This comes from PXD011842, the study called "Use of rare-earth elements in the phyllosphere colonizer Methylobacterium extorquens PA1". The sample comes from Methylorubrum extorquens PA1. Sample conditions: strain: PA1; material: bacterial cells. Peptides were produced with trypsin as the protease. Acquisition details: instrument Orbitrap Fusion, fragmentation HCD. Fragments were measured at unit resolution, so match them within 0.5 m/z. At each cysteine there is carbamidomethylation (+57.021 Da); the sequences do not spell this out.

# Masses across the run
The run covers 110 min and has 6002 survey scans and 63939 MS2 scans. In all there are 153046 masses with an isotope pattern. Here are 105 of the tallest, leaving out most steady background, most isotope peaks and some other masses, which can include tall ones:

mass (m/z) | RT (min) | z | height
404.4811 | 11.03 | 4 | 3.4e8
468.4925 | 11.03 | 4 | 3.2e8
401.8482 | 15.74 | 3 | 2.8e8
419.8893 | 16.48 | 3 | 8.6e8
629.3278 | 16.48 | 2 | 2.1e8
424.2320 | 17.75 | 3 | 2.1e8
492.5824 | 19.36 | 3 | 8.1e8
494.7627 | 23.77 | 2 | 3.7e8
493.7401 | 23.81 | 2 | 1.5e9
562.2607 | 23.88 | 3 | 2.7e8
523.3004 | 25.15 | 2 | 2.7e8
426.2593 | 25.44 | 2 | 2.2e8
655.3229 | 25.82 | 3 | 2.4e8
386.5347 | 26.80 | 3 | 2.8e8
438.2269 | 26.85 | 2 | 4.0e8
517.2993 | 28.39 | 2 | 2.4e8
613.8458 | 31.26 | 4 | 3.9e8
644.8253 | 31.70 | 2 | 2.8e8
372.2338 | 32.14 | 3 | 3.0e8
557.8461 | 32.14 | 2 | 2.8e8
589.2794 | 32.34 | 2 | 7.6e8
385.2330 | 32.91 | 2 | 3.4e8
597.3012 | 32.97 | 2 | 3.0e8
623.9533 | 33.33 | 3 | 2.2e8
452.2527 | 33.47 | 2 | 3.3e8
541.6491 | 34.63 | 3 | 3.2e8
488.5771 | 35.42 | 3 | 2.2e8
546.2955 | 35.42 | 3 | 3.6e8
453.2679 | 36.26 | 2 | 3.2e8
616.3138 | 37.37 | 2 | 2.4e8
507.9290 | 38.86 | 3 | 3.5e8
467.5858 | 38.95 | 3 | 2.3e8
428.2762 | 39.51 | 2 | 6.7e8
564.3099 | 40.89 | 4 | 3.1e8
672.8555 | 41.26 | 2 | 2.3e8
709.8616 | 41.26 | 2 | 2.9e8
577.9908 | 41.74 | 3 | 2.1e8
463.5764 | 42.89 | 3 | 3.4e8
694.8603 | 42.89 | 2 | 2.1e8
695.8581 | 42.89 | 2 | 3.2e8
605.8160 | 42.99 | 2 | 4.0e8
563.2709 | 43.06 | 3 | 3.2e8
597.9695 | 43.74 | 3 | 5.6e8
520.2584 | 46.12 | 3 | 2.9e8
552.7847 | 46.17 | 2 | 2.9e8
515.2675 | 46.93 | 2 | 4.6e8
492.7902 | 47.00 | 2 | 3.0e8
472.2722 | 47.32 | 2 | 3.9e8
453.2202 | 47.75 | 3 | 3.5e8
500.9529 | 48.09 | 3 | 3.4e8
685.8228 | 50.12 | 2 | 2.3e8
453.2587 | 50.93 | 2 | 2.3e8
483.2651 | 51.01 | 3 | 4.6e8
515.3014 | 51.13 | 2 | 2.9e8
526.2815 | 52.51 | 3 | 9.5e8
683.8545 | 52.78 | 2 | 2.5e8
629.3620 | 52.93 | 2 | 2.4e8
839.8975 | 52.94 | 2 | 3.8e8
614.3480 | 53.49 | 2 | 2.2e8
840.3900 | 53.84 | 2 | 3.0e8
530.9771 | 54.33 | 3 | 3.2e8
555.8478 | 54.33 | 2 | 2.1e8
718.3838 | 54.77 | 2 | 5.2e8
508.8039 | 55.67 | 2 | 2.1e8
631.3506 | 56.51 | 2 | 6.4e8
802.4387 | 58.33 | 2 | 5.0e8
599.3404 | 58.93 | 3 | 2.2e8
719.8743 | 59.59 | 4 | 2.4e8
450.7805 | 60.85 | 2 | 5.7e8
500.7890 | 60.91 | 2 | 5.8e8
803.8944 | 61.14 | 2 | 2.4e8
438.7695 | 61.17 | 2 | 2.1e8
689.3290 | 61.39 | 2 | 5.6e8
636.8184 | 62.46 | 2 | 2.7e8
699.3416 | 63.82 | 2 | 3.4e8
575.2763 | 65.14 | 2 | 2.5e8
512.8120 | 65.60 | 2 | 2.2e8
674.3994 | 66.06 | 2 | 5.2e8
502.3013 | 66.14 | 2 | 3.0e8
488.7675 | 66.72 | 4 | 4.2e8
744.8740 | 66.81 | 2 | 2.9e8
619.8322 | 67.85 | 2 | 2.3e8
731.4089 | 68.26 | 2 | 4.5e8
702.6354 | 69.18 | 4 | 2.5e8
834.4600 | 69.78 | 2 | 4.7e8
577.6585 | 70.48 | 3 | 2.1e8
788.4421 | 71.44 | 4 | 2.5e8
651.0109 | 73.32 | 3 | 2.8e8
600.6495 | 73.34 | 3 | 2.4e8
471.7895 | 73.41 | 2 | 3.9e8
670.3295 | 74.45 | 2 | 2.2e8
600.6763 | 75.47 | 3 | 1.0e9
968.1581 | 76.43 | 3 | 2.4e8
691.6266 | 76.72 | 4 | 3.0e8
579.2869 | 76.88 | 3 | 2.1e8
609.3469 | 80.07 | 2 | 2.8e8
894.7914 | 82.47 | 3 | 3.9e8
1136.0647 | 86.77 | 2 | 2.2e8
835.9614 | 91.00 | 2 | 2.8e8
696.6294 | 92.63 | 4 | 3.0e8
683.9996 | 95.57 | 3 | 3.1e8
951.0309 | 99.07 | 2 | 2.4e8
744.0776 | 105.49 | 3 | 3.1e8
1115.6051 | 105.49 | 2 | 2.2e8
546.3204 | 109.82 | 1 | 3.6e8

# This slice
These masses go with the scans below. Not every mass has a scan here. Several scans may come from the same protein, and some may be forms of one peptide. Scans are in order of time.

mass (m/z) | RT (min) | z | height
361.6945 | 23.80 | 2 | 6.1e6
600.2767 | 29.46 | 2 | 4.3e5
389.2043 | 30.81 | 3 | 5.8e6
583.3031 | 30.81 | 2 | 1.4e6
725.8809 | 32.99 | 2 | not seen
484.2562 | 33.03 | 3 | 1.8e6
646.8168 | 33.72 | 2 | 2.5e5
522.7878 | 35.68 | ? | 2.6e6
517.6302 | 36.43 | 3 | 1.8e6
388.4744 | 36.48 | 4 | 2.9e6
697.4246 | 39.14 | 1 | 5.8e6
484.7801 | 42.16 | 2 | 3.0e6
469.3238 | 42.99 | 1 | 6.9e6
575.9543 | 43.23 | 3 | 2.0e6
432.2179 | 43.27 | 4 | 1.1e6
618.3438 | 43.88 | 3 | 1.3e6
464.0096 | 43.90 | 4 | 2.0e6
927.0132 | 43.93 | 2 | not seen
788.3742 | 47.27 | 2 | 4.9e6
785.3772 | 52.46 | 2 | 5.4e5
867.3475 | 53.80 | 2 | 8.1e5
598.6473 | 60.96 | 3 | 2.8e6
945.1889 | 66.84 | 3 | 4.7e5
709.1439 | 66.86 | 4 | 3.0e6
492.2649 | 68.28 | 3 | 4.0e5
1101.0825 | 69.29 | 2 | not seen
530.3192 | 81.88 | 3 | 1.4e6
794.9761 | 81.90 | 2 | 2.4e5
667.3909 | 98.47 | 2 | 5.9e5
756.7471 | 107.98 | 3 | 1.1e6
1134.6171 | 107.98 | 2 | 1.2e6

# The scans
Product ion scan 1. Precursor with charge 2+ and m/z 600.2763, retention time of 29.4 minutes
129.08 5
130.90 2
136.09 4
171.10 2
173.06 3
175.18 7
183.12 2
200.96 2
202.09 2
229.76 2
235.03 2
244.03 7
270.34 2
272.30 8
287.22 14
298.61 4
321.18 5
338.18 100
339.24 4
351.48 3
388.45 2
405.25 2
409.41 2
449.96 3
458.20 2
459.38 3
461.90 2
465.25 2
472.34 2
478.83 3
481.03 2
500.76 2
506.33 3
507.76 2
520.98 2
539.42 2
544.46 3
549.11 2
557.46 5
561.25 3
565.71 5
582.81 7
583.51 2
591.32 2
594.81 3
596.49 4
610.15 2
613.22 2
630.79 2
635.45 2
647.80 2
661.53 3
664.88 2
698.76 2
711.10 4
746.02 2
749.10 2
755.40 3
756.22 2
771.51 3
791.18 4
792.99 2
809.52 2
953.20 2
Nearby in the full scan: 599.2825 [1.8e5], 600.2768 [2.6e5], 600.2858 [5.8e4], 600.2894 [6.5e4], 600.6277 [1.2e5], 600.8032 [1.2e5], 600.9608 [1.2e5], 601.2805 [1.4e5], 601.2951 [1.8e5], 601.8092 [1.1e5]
Match: none found

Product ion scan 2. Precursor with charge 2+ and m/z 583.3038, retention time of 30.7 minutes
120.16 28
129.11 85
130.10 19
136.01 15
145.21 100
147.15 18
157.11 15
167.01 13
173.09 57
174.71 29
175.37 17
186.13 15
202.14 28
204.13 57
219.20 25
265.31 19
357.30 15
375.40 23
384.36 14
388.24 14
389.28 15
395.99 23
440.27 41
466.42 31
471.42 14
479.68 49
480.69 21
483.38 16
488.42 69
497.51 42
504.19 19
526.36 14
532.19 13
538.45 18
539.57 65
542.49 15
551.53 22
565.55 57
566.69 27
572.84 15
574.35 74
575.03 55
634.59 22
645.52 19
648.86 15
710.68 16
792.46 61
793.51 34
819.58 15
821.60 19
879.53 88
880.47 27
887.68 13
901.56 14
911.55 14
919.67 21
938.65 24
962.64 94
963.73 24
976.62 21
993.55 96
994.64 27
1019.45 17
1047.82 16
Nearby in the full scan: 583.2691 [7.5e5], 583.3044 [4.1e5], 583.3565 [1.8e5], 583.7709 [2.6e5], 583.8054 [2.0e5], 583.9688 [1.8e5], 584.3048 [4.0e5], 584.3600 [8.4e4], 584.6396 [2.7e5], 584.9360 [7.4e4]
Match: FVERPFADGK
Conf.: 99%
Could also be: none
From: 3-deoxy-D-manno-oct-2-ulosonic acid (Kdo) hydroxylase (TK0001_0757, A0A2N9AJ37, Methylorubrum extorquens)
Fragment ions: [(129.11, "y1-H2O"), (147.15, "y1"), (186.13, "y2-H2O"), (204.13, "y2"), (219.20, "a2"), (395.99, "y7 2+"), (504.19, "a4"), (532.19, "b4"), (574.35, "precursor-H2O 2+"), (919.67, "y8"), (962.64, "b8"), (963.73, "b8 13C"), (1019.45, "b9")]

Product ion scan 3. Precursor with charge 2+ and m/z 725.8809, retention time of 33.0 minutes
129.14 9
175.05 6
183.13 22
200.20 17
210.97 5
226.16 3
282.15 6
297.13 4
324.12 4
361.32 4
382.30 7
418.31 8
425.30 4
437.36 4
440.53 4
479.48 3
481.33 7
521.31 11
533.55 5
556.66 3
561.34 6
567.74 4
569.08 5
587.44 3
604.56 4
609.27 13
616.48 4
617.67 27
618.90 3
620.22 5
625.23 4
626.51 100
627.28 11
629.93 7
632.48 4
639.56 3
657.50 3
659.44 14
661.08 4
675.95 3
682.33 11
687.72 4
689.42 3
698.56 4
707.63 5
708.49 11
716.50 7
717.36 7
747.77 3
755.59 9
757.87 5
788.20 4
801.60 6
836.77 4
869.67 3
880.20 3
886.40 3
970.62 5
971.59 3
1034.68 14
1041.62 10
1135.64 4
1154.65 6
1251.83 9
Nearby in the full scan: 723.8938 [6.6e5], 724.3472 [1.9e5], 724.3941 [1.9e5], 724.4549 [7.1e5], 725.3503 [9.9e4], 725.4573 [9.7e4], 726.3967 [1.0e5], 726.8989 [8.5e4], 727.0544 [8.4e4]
Match: AQPIATNGHTVWR
Conf.: 99%
Could also be: none
From: Histidine kinase (KEC54_05010, A0AAX3WL86, Methylorubrum extorquens)
Fragment ions: [(175.05, "y1"), (183.13, "b2-NH3"), (200.20, "b2"), (297.13, "b3"), (361.32, "y2"), (382.30, "a4"), (481.33, "b5"), (521.31, "y9 2+"), (561.34, "y4"), (617.67, "y11-H2O 2+"), (626.51, "y11 2+"), (698.56, "y5"), (755.59, "y6"), (970.62, "y8"), (971.59, "y8 13C"), (1041.62, "y9"), (1154.65, "y10"), (1251.83, "y11")]

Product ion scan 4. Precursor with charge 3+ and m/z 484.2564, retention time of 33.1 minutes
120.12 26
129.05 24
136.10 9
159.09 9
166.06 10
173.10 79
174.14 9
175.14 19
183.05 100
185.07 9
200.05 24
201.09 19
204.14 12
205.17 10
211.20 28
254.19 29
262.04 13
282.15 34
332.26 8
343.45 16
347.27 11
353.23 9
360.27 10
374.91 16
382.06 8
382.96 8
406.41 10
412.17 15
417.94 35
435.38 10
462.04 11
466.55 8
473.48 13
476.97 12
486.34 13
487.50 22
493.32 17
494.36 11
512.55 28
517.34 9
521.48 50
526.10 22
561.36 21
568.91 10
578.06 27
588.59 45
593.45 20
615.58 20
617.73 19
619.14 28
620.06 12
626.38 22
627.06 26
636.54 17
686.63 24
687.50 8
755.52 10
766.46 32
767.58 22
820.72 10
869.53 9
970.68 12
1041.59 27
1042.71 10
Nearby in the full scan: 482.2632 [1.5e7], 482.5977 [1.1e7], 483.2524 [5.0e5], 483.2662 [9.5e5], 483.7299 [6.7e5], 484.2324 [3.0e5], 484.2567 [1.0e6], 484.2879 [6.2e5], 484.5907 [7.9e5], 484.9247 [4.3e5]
Same neutral mass as scan 3, at another charge and at about the same time. Shared peaks include scan 3's b2, y1, y4, y6, y8, y9, y9 2+ and y11 2+.
Match: AQPIATNGHTVWR
Conf.: 99%
Could also be: none
From: Histidine kinase (KEC54_05010, A0AAX3WL86, Methylorubrum extorquens)
Fragment ions: [(159.09, "immonium W"), (175.14, "y1"), (183.05, "b2-NH3"), (200.05, "b2"), (417.94, "y11 3+"), (435.38, "y7 2+"), (521.48, "y9 2+"), (561.36, "y4"), (578.06, "y10 2+"), (626.38, "y11 2+"), (755.52, "y6"), (869.53, "y7"), (970.68, "y8"), (1041.59, "y9"), (1042.71, "y9 13C")]

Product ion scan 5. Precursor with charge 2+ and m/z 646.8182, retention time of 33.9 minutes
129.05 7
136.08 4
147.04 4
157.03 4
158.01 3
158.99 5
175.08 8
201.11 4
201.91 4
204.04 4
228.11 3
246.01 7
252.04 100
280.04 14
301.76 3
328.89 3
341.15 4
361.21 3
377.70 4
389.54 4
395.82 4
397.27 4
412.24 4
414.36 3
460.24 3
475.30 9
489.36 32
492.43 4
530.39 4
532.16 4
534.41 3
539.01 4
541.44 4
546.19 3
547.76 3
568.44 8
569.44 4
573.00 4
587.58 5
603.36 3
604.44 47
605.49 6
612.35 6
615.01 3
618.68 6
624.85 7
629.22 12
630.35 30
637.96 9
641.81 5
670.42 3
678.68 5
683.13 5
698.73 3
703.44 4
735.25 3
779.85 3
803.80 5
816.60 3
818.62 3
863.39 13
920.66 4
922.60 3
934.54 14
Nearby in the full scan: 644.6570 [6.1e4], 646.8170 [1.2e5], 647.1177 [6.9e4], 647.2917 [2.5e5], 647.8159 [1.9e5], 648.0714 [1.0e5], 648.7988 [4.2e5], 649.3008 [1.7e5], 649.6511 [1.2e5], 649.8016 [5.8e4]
Match: TGSLACVEAGTAR
Conf.: 98%
Could also be: none
From: Putative cyclic nucleotide-binding domain (TK0001_5774, A0A2N9AYD5, Methylorubrum extorquens)
Fragment ions: [(158.99, "b2"), (175.08, "y1"), (341.15, "b4-H2O"), (412.24, "b5-H2O"), (475.30, "y5"), (604.44, "y6"), (605.49, "y6 13C"), (637.96, "precursor-H2O 2+"), (703.44, "y7"), (863.39, "y8"), (934.54, "y9")]

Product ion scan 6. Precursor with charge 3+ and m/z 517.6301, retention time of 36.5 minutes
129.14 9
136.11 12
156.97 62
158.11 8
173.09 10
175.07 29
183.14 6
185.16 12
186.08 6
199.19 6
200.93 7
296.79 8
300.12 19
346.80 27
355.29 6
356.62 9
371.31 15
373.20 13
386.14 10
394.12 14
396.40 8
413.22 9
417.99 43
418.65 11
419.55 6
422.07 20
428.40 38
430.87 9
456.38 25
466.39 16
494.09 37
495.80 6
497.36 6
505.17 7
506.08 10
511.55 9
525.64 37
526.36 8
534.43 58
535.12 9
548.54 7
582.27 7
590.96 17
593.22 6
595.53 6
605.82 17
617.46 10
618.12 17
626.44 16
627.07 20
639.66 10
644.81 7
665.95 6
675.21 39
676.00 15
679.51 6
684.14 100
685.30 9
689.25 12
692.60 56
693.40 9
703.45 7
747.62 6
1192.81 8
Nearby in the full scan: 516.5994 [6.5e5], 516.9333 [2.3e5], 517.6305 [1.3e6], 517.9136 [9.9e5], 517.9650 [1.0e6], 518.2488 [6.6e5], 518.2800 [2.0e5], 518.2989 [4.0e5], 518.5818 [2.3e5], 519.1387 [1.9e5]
Match: ALDALPDRSPALRR
Conf.: 90%
Could also be: none
From: Histidine kinase (KEC54_05010, A0AAX3WL86, Methylorubrum extorquens)
Fragment ions: [(156.97, "a2 or y1-H2O"), (175.07, "y1"), (185.16, "b2"), (300.12, "b3"), (356.62, "y9 3+"), (371.31, "b4"), (417.99, "y11 3+ or b8-H2O 2+"), (428.40, "y7 2+"), (456.38, "y12 3+ or a5"), (494.09, "y13 3+"), (497.36, "y4-H2O"), (534.43, "y9 2+"), (590.96, "y10 2+"), (617.46, "y11-H2O 2+"), (626.44, "y11 2+"), (684.14, "y12 2+"), (689.25, "b13 2+")]

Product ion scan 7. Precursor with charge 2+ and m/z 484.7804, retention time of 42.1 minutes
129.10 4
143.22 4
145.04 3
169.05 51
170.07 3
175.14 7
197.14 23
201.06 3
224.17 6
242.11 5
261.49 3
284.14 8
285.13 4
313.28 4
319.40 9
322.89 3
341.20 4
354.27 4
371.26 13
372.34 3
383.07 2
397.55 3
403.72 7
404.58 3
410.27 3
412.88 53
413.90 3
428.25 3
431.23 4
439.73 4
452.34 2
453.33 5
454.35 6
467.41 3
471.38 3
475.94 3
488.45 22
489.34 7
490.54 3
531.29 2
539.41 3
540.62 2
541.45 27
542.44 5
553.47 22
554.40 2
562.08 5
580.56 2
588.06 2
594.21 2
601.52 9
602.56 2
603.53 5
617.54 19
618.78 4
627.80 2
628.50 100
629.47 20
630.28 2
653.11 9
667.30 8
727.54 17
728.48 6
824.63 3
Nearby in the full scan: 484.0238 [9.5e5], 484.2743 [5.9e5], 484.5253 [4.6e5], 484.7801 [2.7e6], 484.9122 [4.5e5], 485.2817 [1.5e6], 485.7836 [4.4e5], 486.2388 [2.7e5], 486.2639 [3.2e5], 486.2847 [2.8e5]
Match: GSPVSGLPVR
Conf.: 99%
Could also be: none
From: Histidine kinase (KEC54_05010, A0AAX3WL86, Methylorubrum extorquens)
Fragment ions: [(145.04, "b2"), (175.14, "y1"), (224.17, "b3-H2O"), (242.11, "b3"), (313.28, "a4"), (341.20, "b4"), (354.27, "y3-NH3"), (371.26, "y3"), (372.34, "y3 13C"), (410.27, "b5-H2O"), (412.88, "y8 2+"), (428.25, "b5"), (541.45, "y5"), (542.44, "y5 13C"), (628.50, "y6"), (629.47, "y6 13C"), (727.54, "y7"), (728.48, "y7 13C"), (824.63, "y8")]

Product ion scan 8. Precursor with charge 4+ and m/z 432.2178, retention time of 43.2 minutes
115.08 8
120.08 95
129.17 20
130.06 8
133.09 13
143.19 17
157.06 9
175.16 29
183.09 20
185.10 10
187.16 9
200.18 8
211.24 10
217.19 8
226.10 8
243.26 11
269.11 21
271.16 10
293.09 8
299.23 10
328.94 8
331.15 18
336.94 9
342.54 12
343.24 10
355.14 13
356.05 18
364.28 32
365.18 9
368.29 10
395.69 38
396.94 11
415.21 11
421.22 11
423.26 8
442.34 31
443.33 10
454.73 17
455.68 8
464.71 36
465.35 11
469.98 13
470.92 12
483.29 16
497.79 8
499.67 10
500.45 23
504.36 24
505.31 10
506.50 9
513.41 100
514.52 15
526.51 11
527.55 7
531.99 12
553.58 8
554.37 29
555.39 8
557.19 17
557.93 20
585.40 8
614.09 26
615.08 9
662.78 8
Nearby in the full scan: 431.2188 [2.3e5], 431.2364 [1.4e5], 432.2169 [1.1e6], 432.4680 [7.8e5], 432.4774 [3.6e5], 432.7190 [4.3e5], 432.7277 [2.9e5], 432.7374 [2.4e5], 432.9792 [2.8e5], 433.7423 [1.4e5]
Match: MHVDAFPSNPIGERR
Conf.: 99%
Could also be: none
From: 3-deoxy-D-manno-oct-2-ulosonic acid (Kdo) hydroxylase (TK0001_0757, A0A2N9AJ37, Methylorubrum extorquens)
Fragment ions: [(120.08, "immonium F"), (175.16, "y1"), (269.11, "b2"), (331.15, "y2"), (364.28, "y6 2+"), (368.29, "b3"), (421.22, "y7 2+"), (442.34, "y3-H2O"), (464.71, "y8 2+"), (483.29, "b4"), (500.45, "b9 2+"), (513.41, "y9 2+"), (554.37, "b5"), (555.39, "b5 13C")]

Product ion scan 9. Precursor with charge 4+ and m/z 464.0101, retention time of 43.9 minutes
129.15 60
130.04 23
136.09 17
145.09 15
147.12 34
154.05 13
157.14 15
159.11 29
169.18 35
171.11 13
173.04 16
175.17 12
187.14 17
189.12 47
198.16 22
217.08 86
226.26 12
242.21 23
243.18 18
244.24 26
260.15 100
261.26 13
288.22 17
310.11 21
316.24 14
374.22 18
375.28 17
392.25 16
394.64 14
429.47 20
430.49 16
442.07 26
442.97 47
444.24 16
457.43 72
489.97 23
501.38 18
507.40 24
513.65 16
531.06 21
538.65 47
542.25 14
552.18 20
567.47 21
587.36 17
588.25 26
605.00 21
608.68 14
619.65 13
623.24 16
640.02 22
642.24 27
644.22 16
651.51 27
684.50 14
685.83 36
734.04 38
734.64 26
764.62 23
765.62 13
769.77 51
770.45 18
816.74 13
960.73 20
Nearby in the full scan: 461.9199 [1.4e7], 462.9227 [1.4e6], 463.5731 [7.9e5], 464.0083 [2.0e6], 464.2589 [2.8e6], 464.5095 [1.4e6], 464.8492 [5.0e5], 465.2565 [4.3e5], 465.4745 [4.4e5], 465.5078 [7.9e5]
Match: VSEAPSHGKPVLLYDLK
Conf.: 99%
Could also be: none
From: Chromosome partitioning protein ParA (BK022_08085, A0A1S1P237, Methylorubrum extorquens)
Fragment ions: [(129.15, "y1-H2O"), (136.09, "immonium Y"), (147.12, "y1"), (169.18, "b2-H2O"), (187.14, "b2"), (260.15, "y2"), (288.22, "a3"), (316.24, "b3"), (457.43, "y12 3+"), (489.97, "y13 3+"), (513.65, "y14 3+"), (538.65, "y4"), (642.24, "y11 2+"), (651.51, "y5"), (685.83, "y12 2+"), (734.04, "y13 2+"), (764.62, "y6"), (765.62, "y6 13C"), (769.77, "y14 2+"), (960.73, "y8")]

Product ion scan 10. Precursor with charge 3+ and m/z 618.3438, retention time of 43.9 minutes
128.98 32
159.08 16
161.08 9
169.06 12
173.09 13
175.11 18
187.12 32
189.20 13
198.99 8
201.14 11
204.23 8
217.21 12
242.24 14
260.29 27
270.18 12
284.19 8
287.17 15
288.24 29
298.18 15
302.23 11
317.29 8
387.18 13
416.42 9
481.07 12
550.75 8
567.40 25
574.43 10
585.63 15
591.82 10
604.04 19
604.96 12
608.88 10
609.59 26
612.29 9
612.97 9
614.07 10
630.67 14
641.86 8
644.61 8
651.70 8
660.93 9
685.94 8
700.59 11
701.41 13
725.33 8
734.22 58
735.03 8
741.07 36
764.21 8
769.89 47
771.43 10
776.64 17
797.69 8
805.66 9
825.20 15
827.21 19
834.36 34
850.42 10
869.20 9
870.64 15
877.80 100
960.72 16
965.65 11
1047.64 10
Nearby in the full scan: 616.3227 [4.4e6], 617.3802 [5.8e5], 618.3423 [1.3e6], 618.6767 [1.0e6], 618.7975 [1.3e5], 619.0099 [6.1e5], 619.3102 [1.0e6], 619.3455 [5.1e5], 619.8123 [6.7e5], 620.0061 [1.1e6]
The same neutral mass as scan 9, at another charge and at about the same time. Shared peaks include scan 9's b2, y2, y8, y11 2+, y13 2+ and y14 2+.
Match: VSEAPSHGKPVLLYDLK
Conf.: 99%
Could also be: none
From: Chromosome partitioning protein ParA (BK022_08085, A0A1S1P237, Methylorubrum extorquens)
Fragment ions: [(128.98, "y1-H2O"), (187.12, "b2"), (242.24, "y2-H2O"), (260.29, "y2"), (288.24, "a3"), (298.18, "b3-H2O"), (387.18, "b4"), (481.07, "y8 2+"), (585.63, "y16 3+"), (641.86, "y11 2+"), (734.22, "y13 2+"), (769.89, "y14 2+"), (797.69, "b15 2+"), (834.36, "y15 2+"), (877.80, "y16 2+"), (960.72, "y8")]

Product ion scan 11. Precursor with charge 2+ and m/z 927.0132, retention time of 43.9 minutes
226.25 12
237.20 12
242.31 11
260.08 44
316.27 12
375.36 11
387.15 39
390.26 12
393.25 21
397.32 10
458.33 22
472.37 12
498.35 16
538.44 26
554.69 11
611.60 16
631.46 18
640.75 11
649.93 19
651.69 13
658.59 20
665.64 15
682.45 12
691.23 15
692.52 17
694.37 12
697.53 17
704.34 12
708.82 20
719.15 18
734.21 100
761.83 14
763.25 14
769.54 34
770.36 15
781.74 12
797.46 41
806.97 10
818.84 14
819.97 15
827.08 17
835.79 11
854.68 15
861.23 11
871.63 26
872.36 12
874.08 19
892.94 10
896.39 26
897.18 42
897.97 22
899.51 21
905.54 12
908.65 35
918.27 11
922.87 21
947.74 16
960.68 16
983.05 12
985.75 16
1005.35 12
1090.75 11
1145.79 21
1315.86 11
Same neutral mass as scan 9, at another charge and at about the same time. The peaks in common include that scan's b3, y2, y4, y5, y8, y13 2+ and y14 2+.
Match: VSEAPSHGKPVLLYDLK
Conf.: 99%
Could also be: none
From: Chromosome partitioning protein ParA (BK022_08085, A0A1S1P237, Methylorubrum extorquens)
Fragment ions: [(242.31, "y2-H2O"), (260.08, "y2"), (316.27, "b3"), (375.36, "y3"), (387.15, "b4"), (538.44, "y4"), (651.69, "y5"), (734.21, "y13 2+"), (769.54, "y14 2+"), (797.46, "b15 2+"), (918.27, "precursor-H2O 2+"), (960.68, "y8"), (1145.79, "y10"), (1315.86, "b13")]

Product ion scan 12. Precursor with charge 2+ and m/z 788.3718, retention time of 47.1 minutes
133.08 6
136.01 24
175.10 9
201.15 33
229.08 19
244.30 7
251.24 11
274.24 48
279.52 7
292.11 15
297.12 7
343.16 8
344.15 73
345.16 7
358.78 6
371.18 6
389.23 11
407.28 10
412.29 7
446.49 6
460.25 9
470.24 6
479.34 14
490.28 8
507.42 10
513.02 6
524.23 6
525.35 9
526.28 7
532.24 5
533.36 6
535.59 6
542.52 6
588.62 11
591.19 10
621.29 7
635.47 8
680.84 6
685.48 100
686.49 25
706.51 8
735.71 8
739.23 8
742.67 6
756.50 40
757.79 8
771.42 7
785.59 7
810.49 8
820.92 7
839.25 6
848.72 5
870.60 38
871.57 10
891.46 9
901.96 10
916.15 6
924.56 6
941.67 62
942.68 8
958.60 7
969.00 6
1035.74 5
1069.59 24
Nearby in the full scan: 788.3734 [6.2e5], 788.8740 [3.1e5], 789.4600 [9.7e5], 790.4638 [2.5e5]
Match: DLDYQANAPQADVR
Conf.: 99%
Could also be: none
From: 3-deoxy-D-manno-oct-2-ulosonic acid (Kdo) hydroxylase (TK0001_0757, A0A2N9AJ37, Methylorubrum extorquens)
Fragment ions: [(136.01, "immonium Y"), (175.10, "y1"), (201.15, "a2"), (229.08, "b2"), (274.24, "y2"), (344.15, "b3"), (371.18, "y3-H2O"), (389.23, "y3"), (460.25, "y4"), (479.34, "a4"), (507.42, "b4"), (588.62, "y5"), (635.47, "b5"), (685.48, "y6"), (686.49, "y6 13C"), (706.51, "b6"), (756.50, "y7"), (870.60, "y8"), (871.57, "y8 13C"), (891.46, "b8"), (924.56, "y9-NH3"), (941.67, "y9"), (942.68, "y9 13C"), (1069.59, "y10")]

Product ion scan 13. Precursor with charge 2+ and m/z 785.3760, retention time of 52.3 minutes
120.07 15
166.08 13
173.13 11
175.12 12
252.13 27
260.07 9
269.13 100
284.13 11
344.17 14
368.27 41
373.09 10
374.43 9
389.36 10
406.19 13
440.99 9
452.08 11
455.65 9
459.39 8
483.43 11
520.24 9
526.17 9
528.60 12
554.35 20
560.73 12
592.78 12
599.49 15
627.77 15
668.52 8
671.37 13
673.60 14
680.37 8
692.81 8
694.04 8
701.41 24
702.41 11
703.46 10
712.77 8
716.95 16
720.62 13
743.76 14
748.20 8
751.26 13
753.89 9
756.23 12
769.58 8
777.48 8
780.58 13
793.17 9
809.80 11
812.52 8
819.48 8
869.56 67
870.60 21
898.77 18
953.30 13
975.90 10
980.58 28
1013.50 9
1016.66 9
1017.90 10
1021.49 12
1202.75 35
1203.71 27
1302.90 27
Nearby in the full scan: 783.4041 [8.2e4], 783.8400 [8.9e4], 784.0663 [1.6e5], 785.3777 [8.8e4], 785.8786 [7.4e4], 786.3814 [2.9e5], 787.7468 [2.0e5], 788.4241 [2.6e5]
Relative to scan 8, the neutral mass is about 156.10 Da lighter. Shared peaks include scan 8's b2, b3, b4, b5 and y1.
Match: MHVDAFPSNPIGER
Conf.: 90%
Could also be: none
From: 3-deoxy-D-manno-oct-2-ulosonic acid (Kdo) hydroxylase (TK0001_0757, A0A2N9AJ37, Methylorubrum extorquens)
Fragment ions: [(120.07, "immonium F"), (175.12, "y1"), (269.13, "b2"), (368.27, "b3"), (483.43, "b4"), (554.35, "b5"), (668.52, "y6-NH3"), (701.41, "b6"), (702.41, "b6 13C"), (869.56, "y8"), (870.60, "y8 13C"), (1016.66, "y9"), (1202.75, "y11"), (1203.71, "y11 13C")]

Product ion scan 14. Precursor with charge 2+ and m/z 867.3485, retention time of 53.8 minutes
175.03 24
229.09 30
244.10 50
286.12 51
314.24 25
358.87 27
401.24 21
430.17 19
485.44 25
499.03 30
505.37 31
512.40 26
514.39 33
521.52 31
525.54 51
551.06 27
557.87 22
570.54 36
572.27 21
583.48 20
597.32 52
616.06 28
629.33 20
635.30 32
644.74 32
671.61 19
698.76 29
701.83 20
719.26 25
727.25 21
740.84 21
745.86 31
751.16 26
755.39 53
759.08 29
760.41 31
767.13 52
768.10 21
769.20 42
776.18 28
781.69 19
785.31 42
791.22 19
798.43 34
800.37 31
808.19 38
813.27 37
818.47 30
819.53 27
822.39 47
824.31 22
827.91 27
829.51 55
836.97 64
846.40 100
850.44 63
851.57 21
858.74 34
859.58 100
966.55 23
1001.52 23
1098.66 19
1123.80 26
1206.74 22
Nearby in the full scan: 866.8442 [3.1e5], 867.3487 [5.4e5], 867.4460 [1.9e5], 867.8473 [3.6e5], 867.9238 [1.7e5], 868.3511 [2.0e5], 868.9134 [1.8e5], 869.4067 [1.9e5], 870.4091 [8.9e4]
Match: unknown

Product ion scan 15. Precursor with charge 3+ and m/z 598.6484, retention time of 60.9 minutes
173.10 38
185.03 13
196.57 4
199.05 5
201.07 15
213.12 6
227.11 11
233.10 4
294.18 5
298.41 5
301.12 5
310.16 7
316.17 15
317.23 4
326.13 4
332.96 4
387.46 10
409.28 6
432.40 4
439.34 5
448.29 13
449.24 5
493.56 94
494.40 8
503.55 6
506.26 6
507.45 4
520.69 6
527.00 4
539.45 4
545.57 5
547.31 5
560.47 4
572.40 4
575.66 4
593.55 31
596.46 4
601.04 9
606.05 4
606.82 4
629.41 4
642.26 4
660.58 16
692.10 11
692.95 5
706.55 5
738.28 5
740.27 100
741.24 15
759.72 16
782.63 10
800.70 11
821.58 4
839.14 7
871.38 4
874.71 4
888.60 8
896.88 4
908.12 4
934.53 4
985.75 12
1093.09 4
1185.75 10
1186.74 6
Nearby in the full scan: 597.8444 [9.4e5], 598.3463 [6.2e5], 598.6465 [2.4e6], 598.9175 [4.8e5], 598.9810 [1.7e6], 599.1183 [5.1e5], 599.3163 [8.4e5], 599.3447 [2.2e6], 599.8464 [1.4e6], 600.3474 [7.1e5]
Match: SLDPPVPEADIDLERK
Conf.: 99%
Could also be: none
From: Histidine kinase (KEC54_05010, A0AAX3WL86, Methylorubrum extorquens)
Fragment ions: [(173.10, "a2"), (201.07, "b2"), (316.17, "b3"), (387.46, "y6 2+"), (432.40, "y3"), (493.56, "y13 3+"), (593.55, "y10 2+"), (660.58, "y5"), (706.55, "b7"), (740.27, "y13 2+"), (888.60, "y7"), (1185.75, "y10"), (1186.74, "y10 13C")]

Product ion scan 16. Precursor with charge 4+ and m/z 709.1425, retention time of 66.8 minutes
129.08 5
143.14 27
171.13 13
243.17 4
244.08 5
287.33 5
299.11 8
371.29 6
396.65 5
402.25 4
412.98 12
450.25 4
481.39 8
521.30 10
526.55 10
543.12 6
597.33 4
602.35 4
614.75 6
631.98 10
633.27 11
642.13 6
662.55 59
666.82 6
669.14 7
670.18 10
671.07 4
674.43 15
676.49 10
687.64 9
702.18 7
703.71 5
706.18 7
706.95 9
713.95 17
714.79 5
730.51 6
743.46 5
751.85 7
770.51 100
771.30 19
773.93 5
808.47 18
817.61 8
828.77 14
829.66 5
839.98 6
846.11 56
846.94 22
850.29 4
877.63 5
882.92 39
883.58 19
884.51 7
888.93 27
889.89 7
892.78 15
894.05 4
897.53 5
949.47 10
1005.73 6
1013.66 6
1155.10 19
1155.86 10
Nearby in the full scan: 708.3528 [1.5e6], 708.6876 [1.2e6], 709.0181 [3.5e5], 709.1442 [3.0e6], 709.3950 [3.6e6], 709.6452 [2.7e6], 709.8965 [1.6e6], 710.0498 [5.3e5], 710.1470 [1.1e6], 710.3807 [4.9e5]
Match: AVQNIGLLQLKDEEASRGSPVSGLPVR
Conf.: 90%
Could also be: none
From: Histidine kinase (KEC54_05010, A0AAX3WL86, Methylorubrum extorquens)
Fragment ions: [(143.14, "a2"), (171.13, "b2"), (299.11, "b3"), (371.29, "y3"), (412.98, "y8 2+ or b4"), (770.51, "y22 3+ or y15 2+"), (828.77, "y16 2+"), (846.11, "y24 3+"), (883.58, "y17-H2O 2+"), (888.93, "y25 3+"), (892.78, "y17 2+"), (949.47, "y18 2+"), (1005.73, "b19 2+"), (1155.10, "y22 2+")]

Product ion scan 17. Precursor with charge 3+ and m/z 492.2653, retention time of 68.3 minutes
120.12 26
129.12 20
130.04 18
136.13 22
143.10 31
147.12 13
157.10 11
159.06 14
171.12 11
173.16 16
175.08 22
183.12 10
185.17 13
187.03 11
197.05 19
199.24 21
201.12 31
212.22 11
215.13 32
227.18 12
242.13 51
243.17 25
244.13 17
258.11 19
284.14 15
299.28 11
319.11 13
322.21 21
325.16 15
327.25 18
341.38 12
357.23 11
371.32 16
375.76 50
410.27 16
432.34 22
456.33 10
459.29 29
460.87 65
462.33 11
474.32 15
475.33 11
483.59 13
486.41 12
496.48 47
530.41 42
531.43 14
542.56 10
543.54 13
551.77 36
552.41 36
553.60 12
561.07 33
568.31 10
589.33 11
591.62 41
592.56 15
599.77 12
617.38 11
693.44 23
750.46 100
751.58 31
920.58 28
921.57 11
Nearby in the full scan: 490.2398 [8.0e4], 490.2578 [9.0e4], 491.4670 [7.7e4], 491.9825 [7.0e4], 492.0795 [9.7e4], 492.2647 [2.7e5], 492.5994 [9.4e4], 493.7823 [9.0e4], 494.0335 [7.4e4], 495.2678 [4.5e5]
Match: AGLLEAGLGYAHFR
Conf.: 99%
Could also be: none
From: DUF488 domain-containing protein (TK0001_1592, A0A2N9ALF9, Methylorubrum extorquens)
Fragment ions: [(120.12, "immonium F"), (129.12, "b2"), (136.13, "immonium Y"), (157.10, "y1-H2O"), (175.08, "y1"), (242.13, "b3"), (322.21, "y2"), (375.76, "y6 2+"), (432.34, "y7 2+"), (459.29, "y3"), (460.87, "y8 2+"), (486.41, "precursor-H2O 3+"), (496.48, "y9 2+"), (530.41, "y4"), (531.43, "y4 13C"), (561.07, "y10 2+"), (617.38, "y11 2+"), (693.44, "y5"), (750.46, "y6"), (751.58, "y6 13C"), (920.58, "y8"), (921.57, "y8 13C")]

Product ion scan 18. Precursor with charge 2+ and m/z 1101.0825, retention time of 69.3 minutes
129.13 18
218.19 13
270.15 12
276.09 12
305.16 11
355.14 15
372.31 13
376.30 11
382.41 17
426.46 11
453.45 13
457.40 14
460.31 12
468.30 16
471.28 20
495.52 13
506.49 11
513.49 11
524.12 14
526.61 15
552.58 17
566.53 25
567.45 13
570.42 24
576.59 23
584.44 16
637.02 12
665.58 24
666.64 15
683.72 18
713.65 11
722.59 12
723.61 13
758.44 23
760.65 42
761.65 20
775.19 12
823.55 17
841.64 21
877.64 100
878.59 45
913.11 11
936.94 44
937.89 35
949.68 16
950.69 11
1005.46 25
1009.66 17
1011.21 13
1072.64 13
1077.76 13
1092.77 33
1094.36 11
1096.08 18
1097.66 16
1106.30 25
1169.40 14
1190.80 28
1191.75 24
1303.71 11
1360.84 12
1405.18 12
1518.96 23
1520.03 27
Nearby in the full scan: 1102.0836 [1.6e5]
Match: LALGGTAVGTGINAQPGFAEASAK
Conf.: 99%
Could also be: none
From: Fumarate hydratase class II (fumC, A0AAX3WJ48, Methylorubrum extorquens)
Fragment ions: [(218.19, "y2"), (376.30, "y4"), (495.52, "b6-H2O"), (513.49, "b6"), (566.53, "b7-H2O"), (576.59, "y6"), (584.44, "b7"), (665.58, "b8-H2O"), (683.72, "b8"), (722.59, "b9-H2O"), (723.61, "y7"), (823.55, "b10-H2O"), (841.64, "b10"), (877.64, "y9"), (878.59, "y9 13C"), (1190.80, "y12"), (1191.75, "y12 13C"), (1303.71, "y13"), (1360.84, "y14"), (1518.96, "y16"), (1520.03, "y16 13C")]

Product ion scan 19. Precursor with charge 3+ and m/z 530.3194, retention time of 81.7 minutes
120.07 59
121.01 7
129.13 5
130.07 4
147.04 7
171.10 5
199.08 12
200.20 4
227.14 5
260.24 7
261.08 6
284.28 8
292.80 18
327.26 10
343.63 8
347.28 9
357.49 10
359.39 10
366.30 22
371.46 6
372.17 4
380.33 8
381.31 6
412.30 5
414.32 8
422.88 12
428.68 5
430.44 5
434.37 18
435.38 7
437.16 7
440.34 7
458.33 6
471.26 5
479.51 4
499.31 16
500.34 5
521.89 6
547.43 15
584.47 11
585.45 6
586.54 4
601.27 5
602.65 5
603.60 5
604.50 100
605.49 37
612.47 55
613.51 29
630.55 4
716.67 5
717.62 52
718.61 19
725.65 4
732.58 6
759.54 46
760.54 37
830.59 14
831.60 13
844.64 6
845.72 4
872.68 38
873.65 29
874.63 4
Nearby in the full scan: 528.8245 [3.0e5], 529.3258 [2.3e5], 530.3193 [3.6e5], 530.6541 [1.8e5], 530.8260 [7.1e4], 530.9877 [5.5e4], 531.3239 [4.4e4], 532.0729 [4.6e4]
Match: VRENLFLIGLSSLK
Conf.: 99%
Could also be: none
From: Histidine kinase (KEC54_05010, A0AAX3WL86, Methylorubrum extorquens)
Fragment ions: [(120.07, "immonium F"), (260.24, "y2"), (347.28, "y3"), (359.39, "y7 2+"), (380.33, "b6 2+"), (434.37, "y4"), (435.38, "y4 13C"), (499.31, "b4"), (500.34, "b4 13C"), (521.89, "b9 2+"), (547.43, "y5"), (584.47, "a5"), (604.50, "y6"), (605.49, "y6 13C"), (612.47, "b5"), (613.51, "b5 13C"), (717.62, "y7"), (718.61, "y7 13C"), (759.54, "b6"), (830.59, "y8"), (872.68, "b7")]

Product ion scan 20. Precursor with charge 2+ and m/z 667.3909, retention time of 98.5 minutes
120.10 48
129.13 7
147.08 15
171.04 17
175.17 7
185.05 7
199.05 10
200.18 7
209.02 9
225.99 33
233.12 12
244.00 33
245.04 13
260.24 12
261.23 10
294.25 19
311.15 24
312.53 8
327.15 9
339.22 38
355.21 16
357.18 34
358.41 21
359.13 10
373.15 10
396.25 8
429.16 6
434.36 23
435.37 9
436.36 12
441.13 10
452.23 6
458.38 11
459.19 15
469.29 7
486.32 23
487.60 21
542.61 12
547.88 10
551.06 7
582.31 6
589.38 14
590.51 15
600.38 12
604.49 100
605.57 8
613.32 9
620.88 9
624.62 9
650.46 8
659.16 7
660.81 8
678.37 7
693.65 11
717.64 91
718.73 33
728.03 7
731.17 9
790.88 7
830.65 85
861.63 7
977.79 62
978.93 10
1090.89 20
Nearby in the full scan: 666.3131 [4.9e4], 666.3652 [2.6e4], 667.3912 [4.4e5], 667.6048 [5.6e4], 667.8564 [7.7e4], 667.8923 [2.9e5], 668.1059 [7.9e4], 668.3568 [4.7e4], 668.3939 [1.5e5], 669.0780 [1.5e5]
Compared with scan 19, the neutral mass is about 255.17 Da lighter. The peaks in common include scan 19's y2, y4, y6, y7 and y8. Shifted by that mass: scan 19's b4 to 244.00 (b2 here), b5 to 357.18 (b3 here).
Match: ENLFLIGLSSLK
Conf.: 99%
Could also be: none
From: Histidine kinase (KEC54_05010, A0AAX3WL86, Methylorubrum extorquens)
Fragment ions: [(120.10, "immonium F"), (129.13, "y1-H2O"), (147.08, "y1"), (225.99, "b2-H2O"), (244.00, "b2"), (260.24, "y2"), (339.22, "b3-H2O"), (357.18, "b3"), (434.36, "y4"), (435.37, "y4 13C"), (486.32, "b4-H2O"), (589.38, "a5"), (600.38, "b5-NH3"), (604.49, "y6"), (605.57, "y6 13C"), (717.64, "y7"), (718.73, "y7 13C"), (830.65, "y8"), (977.79, "y9"), (978.93, "y9 13C"), (1090.89, "y10")]

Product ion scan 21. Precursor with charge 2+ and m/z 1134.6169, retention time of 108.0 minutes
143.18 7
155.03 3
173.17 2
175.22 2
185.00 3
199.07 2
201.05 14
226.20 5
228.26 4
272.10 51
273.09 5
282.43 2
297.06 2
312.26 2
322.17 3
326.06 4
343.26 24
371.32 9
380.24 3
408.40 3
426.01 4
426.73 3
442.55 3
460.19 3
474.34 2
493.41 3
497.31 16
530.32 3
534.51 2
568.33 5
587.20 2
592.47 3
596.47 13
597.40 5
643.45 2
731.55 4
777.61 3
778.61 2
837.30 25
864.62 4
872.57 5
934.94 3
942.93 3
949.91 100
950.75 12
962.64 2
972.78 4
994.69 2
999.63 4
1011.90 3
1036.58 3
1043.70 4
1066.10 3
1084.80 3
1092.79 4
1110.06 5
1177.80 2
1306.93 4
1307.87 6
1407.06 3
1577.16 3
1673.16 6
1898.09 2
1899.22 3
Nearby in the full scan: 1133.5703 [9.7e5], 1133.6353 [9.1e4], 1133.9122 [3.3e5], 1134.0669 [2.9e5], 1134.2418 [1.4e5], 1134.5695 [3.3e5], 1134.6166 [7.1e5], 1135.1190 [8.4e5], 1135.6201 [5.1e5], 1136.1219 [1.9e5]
Match: AEAVPGAPGLVEALESGSVLVFR
Conf.: 99%
Could also be: none
From: 3-deoxy-D-manno-oct-2-ulosonic acid (Kdo) hydroxylase (TK0001_0757, A0A2N9AJ37, Methylorubrum extorquens)
Fragment ions: [(173.17, "a2"), (175.22, "y1"), (201.05, "b2"), (272.10, "b3"), (322.17, "y2"), (343.26, "a4"), (371.32, "b4"), (497.31, "a6"), (534.51, "y4"), (568.33, "a7"), (596.47, "b7"), (597.40, "b7 13C"), (777.61, "y7"), (837.30, "y16 2+"), (864.62, "y8"), (872.57, "y17 2+"), (949.91, "y19 2+"), (962.64, "b11"), (1177.80, "y11"), (1306.93, "y12"), (1673.16, "y16"), (1898.09, "y19"), (1899.22, "y19 13C")]

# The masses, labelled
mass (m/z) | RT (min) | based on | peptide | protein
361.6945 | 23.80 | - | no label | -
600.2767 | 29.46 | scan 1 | no label | -
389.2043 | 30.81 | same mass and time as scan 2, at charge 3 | FVERPFADGK | 3-deoxy-D-manno-oct-2-ulosonic acid (Kdo) hydroxylase (A0A2N9AJ37)
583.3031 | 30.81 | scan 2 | FVERPFADGK | 3-deoxy-D-manno-oct-2-ulosonic acid (Kdo) hydroxylase (A0A2N9AJ37)
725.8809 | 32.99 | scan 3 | AQPIATNGHTVWR | Histidine kinase (A0AAX3WL86)
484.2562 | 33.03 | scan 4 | AQPIATNGHTVWR | Histidine kinase (A0AAX3WL86)
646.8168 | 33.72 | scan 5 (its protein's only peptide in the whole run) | TGSLACVEAGTAR | Putative cyclic nucleotide-binding domain (A0A2N9AYD5) (rests on one peptide)
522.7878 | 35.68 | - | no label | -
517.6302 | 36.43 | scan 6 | ALDALPDRSPALRR | Histidine kinase (A0AAX3WL86)
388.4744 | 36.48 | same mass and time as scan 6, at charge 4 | ALDALPDRSPALRR | Histidine kinase (A0AAX3WL86)
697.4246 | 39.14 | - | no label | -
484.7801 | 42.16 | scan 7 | GSPVSGLPVR | Histidine kinase (A0AAX3WL86)
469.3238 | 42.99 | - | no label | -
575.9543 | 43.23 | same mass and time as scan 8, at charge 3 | MHVDAFPSNPIGERR | 3-deoxy-D-manno-oct-2-ulosonic acid (Kdo) hydroxylase (A0A2N9AJ37)
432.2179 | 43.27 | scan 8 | MHVDAFPSNPIGERR | 3-deoxy-D-manno-oct-2-ulosonic acid (Kdo) hydroxylase (A0A2N9AJ37)
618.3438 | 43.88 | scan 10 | VSEAPSHGKPVLLYDLK | Chromosome partitioning protein ParA (A0A1S1P237)
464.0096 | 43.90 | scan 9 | VSEAPSHGKPVLLYDLK | Chromosome partitioning protein ParA (A0A1S1P237)
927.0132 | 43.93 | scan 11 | VSEAPSHGKPVLLYDLK | Chromosome partitioning protein ParA (A0A1S1P237)
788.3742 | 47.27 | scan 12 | DLDYQANAPQADVR | 3-deoxy-D-manno-oct-2-ulosonic acid (Kdo) hydroxylase (A0A2N9AJ37)
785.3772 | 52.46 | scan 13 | MHVDAFPSNPIGER | 3-deoxy-D-manno-oct-2-ulosonic acid (Kdo) hydroxylase (A0A2N9AJ37)
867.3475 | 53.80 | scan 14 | no label | -
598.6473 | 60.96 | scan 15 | SLDPPVPEADIDLERK | Histidine kinase (A0AAX3WL86)
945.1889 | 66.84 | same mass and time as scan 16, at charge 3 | AVQNIGLLQLKDEEASRGSPVSGLPVR | Histidine kinase (A0AAX3WL86)
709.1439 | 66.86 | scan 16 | AVQNIGLLQLKDEEASRGSPVSGLPVR | Histidine kinase (A0AAX3WL86)
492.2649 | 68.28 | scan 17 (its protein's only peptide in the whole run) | AGLLEAGLGYAHFR | DUF488 domain-containing protein (A0A2N9ALF9) (rests on one peptide)
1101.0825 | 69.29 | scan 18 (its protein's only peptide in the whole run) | LALGGTAVGTGINAQPGFAEASAK | fumC (rests on one peptide)
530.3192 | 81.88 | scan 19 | VRENLFLIGLSSLK | Histidine kinase (A0AAX3WL86)
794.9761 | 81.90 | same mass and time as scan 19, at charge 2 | VRENLFLIGLSSLK | Histidine kinase (A0AAX3WL86)
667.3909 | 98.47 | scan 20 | ENLFLIGLSSLK | Histidine kinase (A0AAX3WL86)
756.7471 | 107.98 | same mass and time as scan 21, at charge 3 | AEAVPGAPGLVEALESGSVLVFR | 3-deoxy-D-manno-oct-2-ulosonic acid (Kdo) hydroxylase (A0A2N9AJ37)
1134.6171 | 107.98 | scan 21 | AEAVPGAPGLVEALESGSVLVFR | 3-deoxy-D-manno-oct-2-ulosonic acid (Kdo) hydroxylase (A0A2N9AJ37)

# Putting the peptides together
- Scans 2, 8, 12, 13 and 21: 5 peptides of 3-deoxy-D-manno-oct-2-ulosonic acid (Kdo) hydroxylase (TK0001_0757, A0A2N9AJ37, Methylorubrum extorquens). These scans cover residues 39-61, 74-83, 161-175 and 247-260 of its 317 residues.
- Scans 3, 4, 6, 7, 15, 16, 19 and 20: 7 peptides of Histidine kinase (KEC54_05010, A0AAX3WL86, Methylorubrum extorquens). These scans cover residues 11-24, 40-55, 327-339 and 401-441 of its 492 residues.